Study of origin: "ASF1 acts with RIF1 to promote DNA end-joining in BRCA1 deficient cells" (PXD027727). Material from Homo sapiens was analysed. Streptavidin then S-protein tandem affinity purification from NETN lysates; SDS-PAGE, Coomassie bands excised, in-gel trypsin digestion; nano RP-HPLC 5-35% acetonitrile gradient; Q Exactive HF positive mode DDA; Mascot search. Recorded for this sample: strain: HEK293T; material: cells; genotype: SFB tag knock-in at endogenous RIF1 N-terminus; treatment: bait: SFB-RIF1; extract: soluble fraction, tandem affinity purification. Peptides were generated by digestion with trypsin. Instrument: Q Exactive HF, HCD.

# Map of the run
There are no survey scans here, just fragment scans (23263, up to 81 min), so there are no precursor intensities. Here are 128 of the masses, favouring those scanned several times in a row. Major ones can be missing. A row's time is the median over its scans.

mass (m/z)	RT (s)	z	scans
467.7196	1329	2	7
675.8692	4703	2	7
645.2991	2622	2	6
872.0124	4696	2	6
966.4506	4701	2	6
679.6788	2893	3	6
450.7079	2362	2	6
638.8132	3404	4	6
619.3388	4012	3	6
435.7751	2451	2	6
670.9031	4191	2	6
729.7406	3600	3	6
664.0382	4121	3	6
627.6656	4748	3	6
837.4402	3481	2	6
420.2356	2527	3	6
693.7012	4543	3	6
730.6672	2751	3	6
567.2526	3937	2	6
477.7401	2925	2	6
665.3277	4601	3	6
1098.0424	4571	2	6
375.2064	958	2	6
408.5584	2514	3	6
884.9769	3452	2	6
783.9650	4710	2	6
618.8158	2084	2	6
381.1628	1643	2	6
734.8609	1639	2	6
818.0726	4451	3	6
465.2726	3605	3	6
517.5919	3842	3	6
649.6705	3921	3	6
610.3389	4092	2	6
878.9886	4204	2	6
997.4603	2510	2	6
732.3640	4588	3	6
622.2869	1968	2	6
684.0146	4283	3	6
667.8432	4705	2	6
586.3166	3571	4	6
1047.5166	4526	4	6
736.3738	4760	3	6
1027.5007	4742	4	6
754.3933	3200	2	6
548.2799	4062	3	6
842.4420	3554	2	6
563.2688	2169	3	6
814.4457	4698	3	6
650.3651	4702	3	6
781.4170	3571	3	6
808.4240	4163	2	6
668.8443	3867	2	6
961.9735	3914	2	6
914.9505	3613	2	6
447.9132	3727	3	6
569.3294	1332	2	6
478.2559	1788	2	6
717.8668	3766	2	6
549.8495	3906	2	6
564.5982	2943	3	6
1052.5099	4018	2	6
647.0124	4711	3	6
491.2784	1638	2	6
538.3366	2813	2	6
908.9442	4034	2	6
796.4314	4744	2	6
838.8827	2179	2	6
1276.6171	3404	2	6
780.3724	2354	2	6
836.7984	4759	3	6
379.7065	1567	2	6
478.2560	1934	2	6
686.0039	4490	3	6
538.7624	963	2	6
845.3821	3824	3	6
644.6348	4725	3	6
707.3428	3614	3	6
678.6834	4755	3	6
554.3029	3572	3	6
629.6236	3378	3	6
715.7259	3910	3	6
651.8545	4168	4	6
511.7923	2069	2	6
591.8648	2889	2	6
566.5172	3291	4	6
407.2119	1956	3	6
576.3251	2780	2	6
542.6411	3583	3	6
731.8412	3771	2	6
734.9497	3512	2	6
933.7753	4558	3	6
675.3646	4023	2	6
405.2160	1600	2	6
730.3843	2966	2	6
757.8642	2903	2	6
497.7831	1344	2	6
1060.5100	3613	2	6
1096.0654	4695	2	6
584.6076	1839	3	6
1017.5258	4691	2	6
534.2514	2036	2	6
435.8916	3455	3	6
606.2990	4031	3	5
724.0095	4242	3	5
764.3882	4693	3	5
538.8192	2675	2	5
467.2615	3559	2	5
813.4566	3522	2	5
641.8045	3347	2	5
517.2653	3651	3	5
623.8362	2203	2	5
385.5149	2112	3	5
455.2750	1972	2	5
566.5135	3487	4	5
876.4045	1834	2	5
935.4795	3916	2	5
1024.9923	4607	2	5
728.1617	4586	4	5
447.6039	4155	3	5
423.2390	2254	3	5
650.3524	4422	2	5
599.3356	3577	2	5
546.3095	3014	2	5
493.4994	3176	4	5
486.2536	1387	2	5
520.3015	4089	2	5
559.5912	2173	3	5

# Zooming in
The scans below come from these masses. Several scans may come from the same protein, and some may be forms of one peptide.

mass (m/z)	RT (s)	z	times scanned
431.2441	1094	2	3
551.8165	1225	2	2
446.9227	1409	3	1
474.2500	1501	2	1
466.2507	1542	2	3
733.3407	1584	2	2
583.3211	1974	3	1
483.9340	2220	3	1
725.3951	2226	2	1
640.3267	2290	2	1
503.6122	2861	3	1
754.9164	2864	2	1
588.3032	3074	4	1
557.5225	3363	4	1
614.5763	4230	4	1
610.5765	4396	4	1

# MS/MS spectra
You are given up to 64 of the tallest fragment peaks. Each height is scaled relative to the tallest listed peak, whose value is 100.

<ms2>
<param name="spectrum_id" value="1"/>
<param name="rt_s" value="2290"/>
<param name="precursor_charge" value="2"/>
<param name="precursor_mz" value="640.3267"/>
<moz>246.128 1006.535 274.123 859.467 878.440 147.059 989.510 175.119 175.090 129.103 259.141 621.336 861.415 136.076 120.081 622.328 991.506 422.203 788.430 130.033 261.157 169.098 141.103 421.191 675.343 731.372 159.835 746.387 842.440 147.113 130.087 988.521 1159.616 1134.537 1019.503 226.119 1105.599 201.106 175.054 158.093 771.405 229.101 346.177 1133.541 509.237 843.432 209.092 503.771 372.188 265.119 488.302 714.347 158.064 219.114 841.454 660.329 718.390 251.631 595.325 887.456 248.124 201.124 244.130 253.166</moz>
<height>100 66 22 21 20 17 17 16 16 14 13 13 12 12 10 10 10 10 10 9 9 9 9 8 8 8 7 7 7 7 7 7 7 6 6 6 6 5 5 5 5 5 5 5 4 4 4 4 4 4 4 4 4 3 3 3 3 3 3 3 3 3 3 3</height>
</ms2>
Assignments: y1 +K 147.11; y2 +N 261.16; y5 +REE 675.34; y6 +L 788.43; y7 +A 859.47; y8 +F 1006.54; y8²⁺ 503.77; y9 +V 1105.60; b2 +C[+71.0371]V 274.12; b3 +F 421.19; b8 1019.50; b9 +N 1133.54; y1-H2O 129.10; y1-NH3 130.09; y2-NH3 244.13; y3-H2O 372.19; y6-NH3 771.41; y7-H2O 841.45; y7-NH3 842.44; y8-H2O 988.52; y8-NH3 989.51; a1 147.06; a2 246.13; a8 991.51; int(FA) 219.11; int(FALR) 488.30; immonium F 120.08; b9 13C 1134.54
Call: C[+71.0371]VFALREENK
Match confidence: probable

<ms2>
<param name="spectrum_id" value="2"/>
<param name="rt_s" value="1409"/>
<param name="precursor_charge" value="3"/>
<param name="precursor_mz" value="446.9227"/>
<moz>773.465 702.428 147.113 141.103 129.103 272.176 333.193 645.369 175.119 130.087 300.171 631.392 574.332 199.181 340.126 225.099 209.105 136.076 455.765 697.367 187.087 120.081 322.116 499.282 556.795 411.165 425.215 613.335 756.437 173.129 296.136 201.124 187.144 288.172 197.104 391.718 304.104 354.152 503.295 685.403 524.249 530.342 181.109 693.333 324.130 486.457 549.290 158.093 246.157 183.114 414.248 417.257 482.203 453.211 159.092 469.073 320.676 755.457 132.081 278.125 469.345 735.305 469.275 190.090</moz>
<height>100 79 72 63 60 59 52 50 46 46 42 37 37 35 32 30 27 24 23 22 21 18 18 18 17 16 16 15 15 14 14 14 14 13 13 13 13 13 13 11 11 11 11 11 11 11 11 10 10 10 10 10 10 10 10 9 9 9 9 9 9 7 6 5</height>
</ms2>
Assignments: y1 +K 147.11; y3 +NR 417.26; y4 +L 530.34; y5 +T 631.39; y6 +A 702.43; y7 +A 773.47; y8²⁺ +H 455.77; y9²⁺ +S 499.28; y9³⁺ 333.19; y10²⁺ +D 556.80; y11²⁺ +L 613.34; y1-H2O 129.10; y1-NH3 130.09; y6-NH3 685.40; y7-H2O 755.46; y7-NH3 756.44; a2 199.18; int(SHA-H2O) 278.13; int(SHA) 296.14; int(DSH-H2O) 322.12; int(DSH) 340.13; int(DSHA) 411.17; int(LDSH) 453.21
Call: ILDSHAATLNRK
Match confidence: confident

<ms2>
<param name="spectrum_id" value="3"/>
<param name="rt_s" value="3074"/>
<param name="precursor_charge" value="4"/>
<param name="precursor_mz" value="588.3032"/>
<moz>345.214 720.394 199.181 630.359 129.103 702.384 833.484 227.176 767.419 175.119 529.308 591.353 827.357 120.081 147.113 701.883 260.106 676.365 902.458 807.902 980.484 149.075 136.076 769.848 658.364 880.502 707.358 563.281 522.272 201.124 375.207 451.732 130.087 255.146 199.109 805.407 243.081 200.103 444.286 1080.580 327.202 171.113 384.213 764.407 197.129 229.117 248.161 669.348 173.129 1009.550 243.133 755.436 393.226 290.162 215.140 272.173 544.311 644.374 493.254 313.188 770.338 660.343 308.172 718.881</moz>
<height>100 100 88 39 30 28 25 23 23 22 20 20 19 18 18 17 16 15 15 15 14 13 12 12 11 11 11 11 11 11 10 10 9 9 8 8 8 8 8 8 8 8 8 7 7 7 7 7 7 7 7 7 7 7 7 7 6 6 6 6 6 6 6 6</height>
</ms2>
Assignments: y1 +R 175.12; y2 +P 272.17; y5 +GSL 529.31; y6 +T 630.36; y7 +H 767.42; y7²⁺ 384.21; y8 +L 880.50; y9 +E 1009.55; y10 +A 1080.58; y12²⁺ +Q[Deamidated]Q 669.35; y13²⁺ +V 718.88; b2 +MQ 260.11; y2-NH3 255.15; y7-H2O²⁺ 375.21; y12-H2O²⁺ 660.34; b2-NH3 243.08; int(PSK) 313.19
Call: MQLDNPSKVQ[Deamidated]QAELHTGSLPR
Match confidence: possible
Other contenders: MQLDNPSKVQQ[Deamidated]AELHTGSLPR, possible; MQLDN[Deamidated]PSKVQQAELHTGSLPR, unlikely

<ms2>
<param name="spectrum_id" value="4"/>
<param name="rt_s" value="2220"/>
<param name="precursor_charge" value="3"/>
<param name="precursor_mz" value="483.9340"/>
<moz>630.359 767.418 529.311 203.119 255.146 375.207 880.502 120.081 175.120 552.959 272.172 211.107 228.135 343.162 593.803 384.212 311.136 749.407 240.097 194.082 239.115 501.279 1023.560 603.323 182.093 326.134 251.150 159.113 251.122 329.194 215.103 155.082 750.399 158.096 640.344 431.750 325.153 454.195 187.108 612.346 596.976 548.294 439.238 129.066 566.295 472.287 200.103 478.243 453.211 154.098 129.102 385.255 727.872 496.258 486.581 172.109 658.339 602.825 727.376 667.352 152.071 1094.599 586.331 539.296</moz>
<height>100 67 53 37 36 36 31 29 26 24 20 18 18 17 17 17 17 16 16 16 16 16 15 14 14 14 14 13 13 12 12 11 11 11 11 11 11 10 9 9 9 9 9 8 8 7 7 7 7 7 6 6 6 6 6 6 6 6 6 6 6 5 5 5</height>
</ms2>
Assignments: y1 +R 175.12; y2 +P 272.17; y3 +L 385.26; y4 +S 472.29; y5 +G 529.31; y6 +T 630.36; y7 +H 767.42; y7²⁺ 384.21; y8 +L 880.50; y9 +E[Methyl] 1023.56; y10 +A 1094.60; b2 +VQ 228.14; y2-NH3 255.15; y6-H2O 612.35; y7-H2O 749.41; y7-NH3 750.40; y7-H2O²⁺ 375.21; y8-H2O²⁺ 431.75; y11-H2O²⁺ 602.83; y11-NH3²⁺ 603.32; y12-NH3²⁺ 667.35; b2-NH3 211.11; int(QA-CO) 172.11; int(AE[Methyl]-CO) 187.11; int(QA) 200.10; int(AE[Methyl]) 215.10; int(HT) 239.12; int(LH) 251.15; int(QAE[Methyl]-H2O) 325.15; int(QAE[Methyl]) 343.16
Call: VQQAE[Methyl]LHTGSLPR
Match confidence: probable

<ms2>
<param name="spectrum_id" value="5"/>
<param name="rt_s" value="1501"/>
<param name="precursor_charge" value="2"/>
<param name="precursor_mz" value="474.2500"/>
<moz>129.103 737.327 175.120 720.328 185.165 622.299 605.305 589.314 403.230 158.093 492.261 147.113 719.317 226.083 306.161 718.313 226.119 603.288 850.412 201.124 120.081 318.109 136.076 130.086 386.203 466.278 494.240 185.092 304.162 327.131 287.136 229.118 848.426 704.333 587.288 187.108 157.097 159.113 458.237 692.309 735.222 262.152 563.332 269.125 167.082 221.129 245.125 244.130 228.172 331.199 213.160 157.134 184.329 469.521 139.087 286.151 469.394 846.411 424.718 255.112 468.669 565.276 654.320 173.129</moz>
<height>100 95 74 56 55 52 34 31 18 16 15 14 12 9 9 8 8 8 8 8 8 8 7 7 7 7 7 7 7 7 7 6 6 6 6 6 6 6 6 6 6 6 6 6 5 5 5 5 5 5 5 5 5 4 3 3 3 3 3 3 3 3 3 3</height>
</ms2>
Assignments: y1 +R 175.12; y2 +E 304.16; y3 +V 403.23; y4 +W[Oxidation] 605.31; y5 +D 720.33; y6 +K 848.43; y6²⁺ 424.72; b2 +VK 228.17; y1-NH3 158.09; y2-H2O 286.15; y2-NH3 287.14; y3-NH3 386.20; y4-H2O 587.29
Call: VKDW[Oxidation]VER
Match confidence: likely

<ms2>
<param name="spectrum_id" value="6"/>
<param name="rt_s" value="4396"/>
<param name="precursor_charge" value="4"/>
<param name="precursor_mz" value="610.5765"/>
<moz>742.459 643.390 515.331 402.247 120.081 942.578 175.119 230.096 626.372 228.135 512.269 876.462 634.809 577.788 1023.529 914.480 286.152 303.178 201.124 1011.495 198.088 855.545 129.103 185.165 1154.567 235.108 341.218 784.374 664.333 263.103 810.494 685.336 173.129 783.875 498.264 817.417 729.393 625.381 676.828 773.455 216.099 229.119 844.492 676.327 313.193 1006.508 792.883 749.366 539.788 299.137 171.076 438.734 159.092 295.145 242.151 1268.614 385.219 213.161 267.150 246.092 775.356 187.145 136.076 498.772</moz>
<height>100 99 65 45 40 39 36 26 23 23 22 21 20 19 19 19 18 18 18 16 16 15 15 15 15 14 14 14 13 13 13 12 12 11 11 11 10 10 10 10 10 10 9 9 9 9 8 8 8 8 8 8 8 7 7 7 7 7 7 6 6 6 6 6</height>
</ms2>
Assignments: y1 +R 175.12; y2 +Q 303.18; y3 +V 402.25; y4 +L 515.33; y5 +Q 643.39; y6 +V 742.46; y7 +I 855.55; y8 +S 942.58; b6 729.39; b7 +F 876.46; b7²⁺ 438.73; b8 +F 1023.53; b8²⁺ 512.27; b9 +M 1154.57; b9²⁺ 577.79; b10 +N 1268.61; b10²⁺ 634.81; b11²⁺ +T 685.34; b12²⁺ +Q 749.37; b13²⁺ +S 792.88; y2-NH3 286.15; y3-NH3 385.22; b8-NH3 1006.51; b11-H2O²⁺ 676.33; b13-H2O²⁺ 783.88; b13-NH3²⁺ 784.37; int(SI-CO) 173.13; int(IV-CO) 185.17; int(NT-H2O) 198.09; int(SI) 201.12; int(IV) 213.16; int(NT) 216.10; int(VQ) 228.14; int(EV) 229.12; int(QL) 242.15; int(MN) 246.09; int(FF-CO) 267.15; int(FF) 295.15; int(IVQ) 341.22; immonium F 120.08; b11-H2O²⁺ 13C 676.83
Call: KSEREVFFMNTQSIVQLVQR
Match confidence: confident

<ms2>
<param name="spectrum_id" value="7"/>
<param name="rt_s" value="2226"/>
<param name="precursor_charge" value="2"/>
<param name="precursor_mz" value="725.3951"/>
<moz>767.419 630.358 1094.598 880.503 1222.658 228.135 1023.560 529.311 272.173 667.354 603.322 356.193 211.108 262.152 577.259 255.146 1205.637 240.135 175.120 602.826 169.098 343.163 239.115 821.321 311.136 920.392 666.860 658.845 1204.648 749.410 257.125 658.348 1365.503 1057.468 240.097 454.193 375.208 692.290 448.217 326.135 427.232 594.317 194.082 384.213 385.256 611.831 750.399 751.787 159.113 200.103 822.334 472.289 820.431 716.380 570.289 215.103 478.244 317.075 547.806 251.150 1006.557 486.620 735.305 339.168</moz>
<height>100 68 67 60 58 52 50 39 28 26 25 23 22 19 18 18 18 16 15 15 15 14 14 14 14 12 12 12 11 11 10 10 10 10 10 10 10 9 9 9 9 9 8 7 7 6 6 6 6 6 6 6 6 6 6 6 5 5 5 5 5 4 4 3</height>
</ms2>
The same neutral mass as scan 4, in a different charge state and at about the same time. The peaks in common include that scan's y4, y5, y6, y7, y7²⁺, y8, y9 and y10.
Assignments: y1 +R 175.12; y2 +P 272.17; y3 +L 385.26; y4 +S 472.29; y5 +G 529.31; y6 +T 630.36; y7 +H 767.42; y7²⁺ 384.21; y8 +L 880.50; y9 +E[Methyl] 1023.56; y10 +A 1094.60; y10²⁺ 547.81; y11 +Q 1222.66; y11²⁺ 611.83; b2 +VQ 228.14; b3 +Q 356.19; b4 +A 427.23; b5 +E[Methyl] 570.29; b7 +LH 820.43; y2-NH3 255.15; y7-H2O 749.41; y7-H2O²⁺ 375.21; y11-H2O 1204.65; y11-NH3 1205.64; y11-H2O²⁺ 602.83; y11-NH3²⁺ 603.32; y12-H2O²⁺ 666.86; y12-NH3²⁺ 667.35; b2-NH3 211.11; b3-NH3 339.17; int(QA) 200.10; int(AE[Methyl]) 215.10; int(HT) 239.12; int(LH) 251.15; int(QQ) 257.13; int(QAE[Methyl]) 343.16
Call: VQQAE[Methyl]LHTGSLPR
Match confidence: probable

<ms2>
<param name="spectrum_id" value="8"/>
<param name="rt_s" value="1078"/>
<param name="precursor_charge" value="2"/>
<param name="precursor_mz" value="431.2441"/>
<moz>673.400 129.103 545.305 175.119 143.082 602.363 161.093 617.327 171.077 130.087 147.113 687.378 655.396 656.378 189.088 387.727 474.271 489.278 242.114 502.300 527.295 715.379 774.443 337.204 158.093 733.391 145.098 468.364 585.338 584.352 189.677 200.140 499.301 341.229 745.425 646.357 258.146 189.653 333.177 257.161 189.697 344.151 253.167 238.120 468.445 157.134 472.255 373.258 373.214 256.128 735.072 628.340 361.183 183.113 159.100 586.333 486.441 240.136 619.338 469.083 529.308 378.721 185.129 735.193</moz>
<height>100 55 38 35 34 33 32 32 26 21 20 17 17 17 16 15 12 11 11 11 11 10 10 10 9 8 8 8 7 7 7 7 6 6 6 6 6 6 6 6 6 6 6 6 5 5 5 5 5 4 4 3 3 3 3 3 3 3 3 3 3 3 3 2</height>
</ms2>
Assignments: y1 +K 147.11; y3 +GE 333.18; y4 +R 489.28; y5 +L 602.36; y6 +A 673.40; y6²⁺ 337.20; y7 +T 774.44; y7²⁺ 387.73; b2 +ST 189.09; b5 +ALR 529.31; b6 +G 586.33; b7 +E 715.38; y1-H2O 129.10; y1-NH3 130.09; y2-H2O 258.15; y4-NH3 472.26; y5-H2O 584.35; y5-NH3 585.34; y6-NH3 656.38; y7-H2O²⁺ 378.72; b2-H2O 171.08; b3-H2O 242.11; a2 161.09; a7 687.38; int(AL-CO) 157.13; int(AL) 185.13; int(ALR) 341.23
Call: STALRGEK
Match confidence: confident

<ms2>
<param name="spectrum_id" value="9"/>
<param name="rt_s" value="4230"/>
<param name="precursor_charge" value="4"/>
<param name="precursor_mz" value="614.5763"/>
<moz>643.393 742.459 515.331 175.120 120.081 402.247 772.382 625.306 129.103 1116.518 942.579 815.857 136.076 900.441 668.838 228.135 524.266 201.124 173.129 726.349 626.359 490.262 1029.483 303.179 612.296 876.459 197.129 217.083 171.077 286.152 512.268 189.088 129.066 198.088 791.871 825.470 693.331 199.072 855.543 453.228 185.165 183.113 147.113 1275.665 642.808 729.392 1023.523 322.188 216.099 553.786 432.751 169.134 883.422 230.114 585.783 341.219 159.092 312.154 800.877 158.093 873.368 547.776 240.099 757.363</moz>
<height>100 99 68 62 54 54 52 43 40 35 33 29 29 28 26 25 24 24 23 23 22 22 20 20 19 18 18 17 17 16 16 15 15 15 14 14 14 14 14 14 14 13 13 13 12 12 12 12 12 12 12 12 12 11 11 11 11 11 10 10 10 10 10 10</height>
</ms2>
Relative to scan 6, this peptide measures about 16.00 Da heavier. Recurring here: scan 6's y1, y2, y3, y4, y5, y6, y7 and y8. Moved by the same mass, divided by the ion's charge: scan 6's b9²⁺ to 585.78, b10²⁺ to 642.81, b11²⁺ to 693.33, b12²⁺ to 757.36, b13²⁺ to 800.88.
Assignments: y1 +R 175.12; y2 +Q 303.18; y3 +V 402.25; y4 +L 515.33; y5 +Q 643.39; y6 +V 742.46; y7 +I 855.54; y8 +S 942.58; b6 729.39; b7 +F 876.46; b8 +F 1023.52; b8²⁺ 512.27; b9²⁺ +M[Oxidation] 585.78; b10²⁺ +N 642.81; b11²⁺ +T 693.33; b12²⁺ +Q 757.36; b13²⁺ +S 800.88; y1-NH3 158.09; y2-NH3 286.15; y5-NH3 626.36; b13-H2O²⁺ 791.87; int(SI-CO) 173.13; int(SI-H2O) 183.11; int(SE-CO) 189.09; int(NT-H2O) 198.09; int(SE-H2O) 199.07; int(SI) 201.12; int(NT) 216.10; int(SE) 217.08; int(VQ) 228.14; int(TQ) 230.11; int(IVQ) 341.22; immonium F 120.08
Call: KSEREVFFM[Oxidation]NTQSIVQLVQR
Match confidence: confident

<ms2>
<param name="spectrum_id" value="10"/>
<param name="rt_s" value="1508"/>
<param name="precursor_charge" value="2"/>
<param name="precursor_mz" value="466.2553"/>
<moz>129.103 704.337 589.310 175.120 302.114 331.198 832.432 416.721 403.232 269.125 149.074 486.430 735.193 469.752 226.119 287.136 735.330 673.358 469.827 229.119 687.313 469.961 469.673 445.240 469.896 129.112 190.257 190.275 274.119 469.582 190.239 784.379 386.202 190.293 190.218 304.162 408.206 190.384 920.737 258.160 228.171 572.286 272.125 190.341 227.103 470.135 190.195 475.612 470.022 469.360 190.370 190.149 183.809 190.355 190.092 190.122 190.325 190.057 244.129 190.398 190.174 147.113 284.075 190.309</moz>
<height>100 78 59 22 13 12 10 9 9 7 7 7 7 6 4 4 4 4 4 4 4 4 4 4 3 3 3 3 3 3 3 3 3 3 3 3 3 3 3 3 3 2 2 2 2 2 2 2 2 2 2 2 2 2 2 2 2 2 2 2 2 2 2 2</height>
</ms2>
Assignments: y1 +R 175.12; y2 +E 304.16; y3 +V 403.23; y4 +W 589.31; y5 +D 704.34; y6 +K 832.43; y6²⁺ 416.72; b2 +VK 228.17; y2-NH3 287.14; y3-NH3 386.20; y4-NH3 572.29; y5-NH3 687.31; y6-NH3²⁺ 408.21; int(VE) 229.12; int(KD) 244.13; int(DW-CO) 274.12; int(DW) 302.11; immonium R 129.11
Call: VKDWVER
Match confidence: confident

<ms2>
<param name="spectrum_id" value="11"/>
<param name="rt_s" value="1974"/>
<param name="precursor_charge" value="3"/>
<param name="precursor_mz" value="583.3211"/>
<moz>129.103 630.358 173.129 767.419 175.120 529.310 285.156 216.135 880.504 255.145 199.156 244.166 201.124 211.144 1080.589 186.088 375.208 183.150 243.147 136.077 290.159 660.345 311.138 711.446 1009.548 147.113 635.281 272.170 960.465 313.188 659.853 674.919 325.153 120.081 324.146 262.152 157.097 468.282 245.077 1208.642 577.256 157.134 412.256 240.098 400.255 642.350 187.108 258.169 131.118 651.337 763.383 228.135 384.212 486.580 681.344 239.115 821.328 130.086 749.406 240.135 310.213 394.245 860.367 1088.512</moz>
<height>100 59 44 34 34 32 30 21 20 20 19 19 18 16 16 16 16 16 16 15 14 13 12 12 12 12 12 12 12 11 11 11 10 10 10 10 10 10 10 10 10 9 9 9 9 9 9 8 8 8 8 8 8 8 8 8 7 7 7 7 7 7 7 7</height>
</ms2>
Against scan 4, the neutral mass is about 298.16 Da heavier. Shared peaks include scan 4's y1, y2, y5, y6, y7, y7²⁺ and y8.
Assignments: y1 +R 175.12; y2 +P 272.17; y5 +GSL 529.31; y6 +T 630.36; y7 +H 767.42; y7²⁺ 384.21; y8 +L 880.50; y9 +E 1009.55; y10 +A 1080.59; y11 +Q 1208.64; b3 +PSK 313.19; b3²⁺ 157.10; b4 +V 412.26; y2-NH3 255.15; y4-NH3²⁺ 228.14; y7-H2O 749.41; y7-H2O²⁺ 375.21; y12-H2O²⁺ 659.85; y12-NH3²⁺ 660.35; b4-H2O 394.25; b5-NH3²⁺ 262.15
Call: PSKVQQAELHTGSLPR
Match confidence: confident

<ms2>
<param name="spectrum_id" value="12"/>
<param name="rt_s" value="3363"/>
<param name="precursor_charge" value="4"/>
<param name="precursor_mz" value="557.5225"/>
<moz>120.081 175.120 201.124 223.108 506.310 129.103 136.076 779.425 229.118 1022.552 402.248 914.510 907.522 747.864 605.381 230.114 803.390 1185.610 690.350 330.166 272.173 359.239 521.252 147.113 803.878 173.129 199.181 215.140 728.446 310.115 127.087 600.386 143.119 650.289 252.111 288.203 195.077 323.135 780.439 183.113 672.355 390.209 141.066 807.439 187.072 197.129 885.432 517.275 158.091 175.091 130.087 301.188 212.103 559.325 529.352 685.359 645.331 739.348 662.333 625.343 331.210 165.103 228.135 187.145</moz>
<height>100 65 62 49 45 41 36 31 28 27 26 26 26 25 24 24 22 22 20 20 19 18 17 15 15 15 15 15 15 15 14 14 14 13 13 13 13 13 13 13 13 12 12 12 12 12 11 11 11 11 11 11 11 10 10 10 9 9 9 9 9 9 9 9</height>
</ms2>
Assignments: y1 +R 175.12; y2 +L 288.20; y3 +A 359.24; y4 +F 506.31; y5 +V 605.38; y6 +C[+71.0371] 779.43; y6²⁺ 390.21; y7 +K 907.52; y8 +D 1022.55; y9 +Y 1185.61; y11²⁺ +GH 690.35; y12²⁺ +N[+0.9840] 747.86; y14²⁺ +FQ 885.43; b2 +VE 229.12; b3 +T 330.17; y1-NH3 158.09; y12-NH3²⁺ 739.35; y13-NH3²⁺ 803.39; a2 201.12; int(TQ-H2O) 212.10; int(TQ) 230.11; int(N[+0.9840]GH) 310.12; immonium F 120.08; immonium Y 136.08
Call: VETQFQN[+0.9840]GHYDKC[+71.0371]VFALR
Match confidence: probable

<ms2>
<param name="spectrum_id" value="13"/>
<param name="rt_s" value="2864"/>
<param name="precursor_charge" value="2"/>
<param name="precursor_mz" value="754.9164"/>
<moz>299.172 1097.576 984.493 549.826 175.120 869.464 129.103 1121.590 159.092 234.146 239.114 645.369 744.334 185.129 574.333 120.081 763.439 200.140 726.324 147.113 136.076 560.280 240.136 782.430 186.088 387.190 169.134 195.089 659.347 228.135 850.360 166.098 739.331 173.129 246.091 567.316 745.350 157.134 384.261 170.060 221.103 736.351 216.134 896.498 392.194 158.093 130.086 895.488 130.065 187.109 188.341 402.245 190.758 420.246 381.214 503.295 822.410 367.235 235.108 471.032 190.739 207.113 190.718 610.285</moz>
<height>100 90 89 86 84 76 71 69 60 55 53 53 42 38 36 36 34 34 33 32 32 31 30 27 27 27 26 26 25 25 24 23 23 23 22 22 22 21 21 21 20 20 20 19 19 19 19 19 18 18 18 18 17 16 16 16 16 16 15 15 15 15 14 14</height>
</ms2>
Assignments: y1 +R 175.12; y3 +LN 402.25; y4 +T 503.30; y5 +A 574.33; y6 +A 645.37; y7 +H 782.43; y8 +S 869.46; y9 +D 984.49; y10 +L 1097.58; b2 +IA 185.13; b3 +N 299.17; y1-NH3 158.09; b13-NH3²⁺ 659.35; a2 157.13
Call: IANILDSHAATLNR
Match confidence: confident

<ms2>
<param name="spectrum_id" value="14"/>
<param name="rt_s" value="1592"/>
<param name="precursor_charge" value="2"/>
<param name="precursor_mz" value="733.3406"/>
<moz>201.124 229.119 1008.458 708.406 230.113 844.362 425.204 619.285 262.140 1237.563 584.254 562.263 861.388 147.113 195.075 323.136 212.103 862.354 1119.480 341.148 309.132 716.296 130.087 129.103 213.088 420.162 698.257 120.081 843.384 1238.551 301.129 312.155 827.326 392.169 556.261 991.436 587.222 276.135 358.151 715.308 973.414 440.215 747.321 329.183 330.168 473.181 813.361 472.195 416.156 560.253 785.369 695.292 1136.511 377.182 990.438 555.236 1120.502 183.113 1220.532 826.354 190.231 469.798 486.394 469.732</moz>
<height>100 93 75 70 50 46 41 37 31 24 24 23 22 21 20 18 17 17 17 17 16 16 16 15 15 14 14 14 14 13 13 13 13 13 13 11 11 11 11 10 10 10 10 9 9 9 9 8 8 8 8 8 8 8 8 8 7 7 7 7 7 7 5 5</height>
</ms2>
Assignments: y1 +K 147.11; y2 +D 262.14; y3 +Y 425.20; y4 +H 562.26; y5 +G 619.29; y7 +QN 861.39; y8 +F 1008.46; y9 +Q 1136.51; y10 +T 1237.56; b2 +VE 229.12; b3 +T 330.17; y1-H2O 129.10; y1-NH3 130.09; y6-NH3 716.30; y7-H2O 843.38; y7-NH3 844.36; y8-H2O 990.44; y8-NH3 991.44; y9-NH3 1119.48; y9-NH3²⁺ 560.25; y10-NH3 1220.53; b3-H2O 312.16; b4-H2O 440.22; a2 201.12; int(TQ-H2O) 212.10; int(TQ) 230.11; int(QF) 276.14; int(HY) 301.13; int(NGH) 309.13; int(GHY) 358.15; int(TQF) 377.18; int(HYD) 416.16; int(NGHY) 472.20; int(GHYD) 473.18; immonium F 120.08
Call: VETQFQNGHYDK
Match confidence: confident

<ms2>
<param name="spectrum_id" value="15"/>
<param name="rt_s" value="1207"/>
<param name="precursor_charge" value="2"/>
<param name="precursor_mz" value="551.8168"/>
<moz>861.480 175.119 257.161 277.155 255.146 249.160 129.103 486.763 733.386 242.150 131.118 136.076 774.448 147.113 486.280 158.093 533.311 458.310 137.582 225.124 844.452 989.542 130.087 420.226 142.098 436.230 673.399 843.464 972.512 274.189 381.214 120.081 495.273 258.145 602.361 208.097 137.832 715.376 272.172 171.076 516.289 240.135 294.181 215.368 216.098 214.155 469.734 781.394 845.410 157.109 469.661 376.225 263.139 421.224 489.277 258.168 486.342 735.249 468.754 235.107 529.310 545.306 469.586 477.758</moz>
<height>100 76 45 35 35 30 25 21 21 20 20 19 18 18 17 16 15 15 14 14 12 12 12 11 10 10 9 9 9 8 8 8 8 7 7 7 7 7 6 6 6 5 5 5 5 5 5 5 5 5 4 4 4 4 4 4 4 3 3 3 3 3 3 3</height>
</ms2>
Compared with scan 8, the neutral mass is about 241.15 Da heavier. Recurring here: scan 8's y1, y4, y5, y6 and y7.
Assignments: y1 +K 147.11; y4 +RGE 489.28; y5 +L 602.36; y6 +A 673.40; y7 +T 774.45; y8 +S 861.48; y9 +Q 989.54; y9²⁺ 495.27; b2 +IQ 242.15; y1-H2O 129.10; y1-NH3 130.09; y2-H2O 258.15; y8-H2O 843.46; y8-NH3 844.45; y9-NH3 972.51; y9-NH3²⁺ 486.76; b2-NH3 225.12; a2 214.16
Call: IQSTALRGEK
Match confidence: confident

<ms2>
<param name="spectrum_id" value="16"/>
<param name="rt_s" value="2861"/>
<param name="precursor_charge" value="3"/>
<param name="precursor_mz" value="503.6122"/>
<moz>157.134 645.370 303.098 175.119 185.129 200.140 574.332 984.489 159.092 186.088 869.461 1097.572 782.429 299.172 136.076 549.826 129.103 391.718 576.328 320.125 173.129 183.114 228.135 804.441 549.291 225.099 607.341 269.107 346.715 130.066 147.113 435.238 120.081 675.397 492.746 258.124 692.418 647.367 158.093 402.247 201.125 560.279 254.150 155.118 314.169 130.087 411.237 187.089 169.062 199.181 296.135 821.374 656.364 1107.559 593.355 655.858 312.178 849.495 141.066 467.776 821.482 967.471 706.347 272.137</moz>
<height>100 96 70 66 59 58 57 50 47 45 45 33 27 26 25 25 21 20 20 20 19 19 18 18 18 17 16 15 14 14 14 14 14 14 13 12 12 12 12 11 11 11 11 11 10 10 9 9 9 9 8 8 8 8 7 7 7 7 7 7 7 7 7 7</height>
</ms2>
Same neutral mass as scan 13, in a different charge state and at about the same time. Recurring here: that scan's y1, y3, y5, y6, y7, y8, y9 and y10.
Assignments: y1 +R 175.12; y3 +LN 402.25; y5 +AT 574.33; y6 +A 645.37; y7 +H 782.43; y7²⁺ 391.72; y8 +S 869.46; y8²⁺ 435.24; y9 +D 984.49; y9²⁺ 492.75; y10 +L 1097.57; y10²⁺ 549.29; b2 +IA 185.13; b3 +N 299.17; y1-NH3 158.09; y2-NH3 272.14; y9-NH3 967.47; a2 157.13; int(AN) 186.09; int(NI-CO) 200.14; int(SH) 225.10; int(NI) 228.14; int(SHA) 296.14; int(AN) 13C 187.09
Call: IANILDSHAATLNR
Match confidence: confident

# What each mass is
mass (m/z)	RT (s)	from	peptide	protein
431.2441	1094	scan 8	STALRGEK	ACACA
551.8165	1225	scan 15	IQSTALRGEK	ACACA
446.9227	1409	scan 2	ILDSHAATLNRK	ACACA
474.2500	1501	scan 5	VKDW[Oxidation]VER (uncertain)	ACACA, if the peptide is right
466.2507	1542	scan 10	VKDWVER	ACACA
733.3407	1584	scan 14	VETQFQNGHYDK	ACACA
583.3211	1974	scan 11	PSKVQQAELHTGSLPR	ACACA
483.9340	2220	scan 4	VQQAE[Methyl]LHTGSLPR	ACACA
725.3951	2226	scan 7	VQQAE[Methyl]LHTGSLPR	ACACA
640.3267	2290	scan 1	C[+71.0371]VFALREENK	ACACA
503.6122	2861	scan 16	IANILDSHAATLNR	ACACA
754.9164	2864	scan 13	IANILDSHAATLNR	ACACA
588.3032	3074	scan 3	MQLDNPSKVQ[Deamidated]QAELHTGSLPR (site uncertain)	ACACA
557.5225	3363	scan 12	VETQFQN[+0.9840]GHYDKC[+71.0371]VFALR	ACACA
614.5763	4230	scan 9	KSEREVFFM[Oxidation]NTQSIVQLVQR	ACACA
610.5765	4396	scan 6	KSEREVFFMNTQSIVQLVQR	ACACA

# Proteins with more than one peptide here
- Scans 1, 2, 3, 4, 6, 7, 8, 9, 10, 11, 12, 13, 14, 15 and 16: 12 peptides of Acetyl-CoA carboxylase 1 (ACACA, Q13085). These scans cover residues 818-848, 878-884, 941-974 and 997-1018 of its 2346 residues. Scan 5 may belong here too.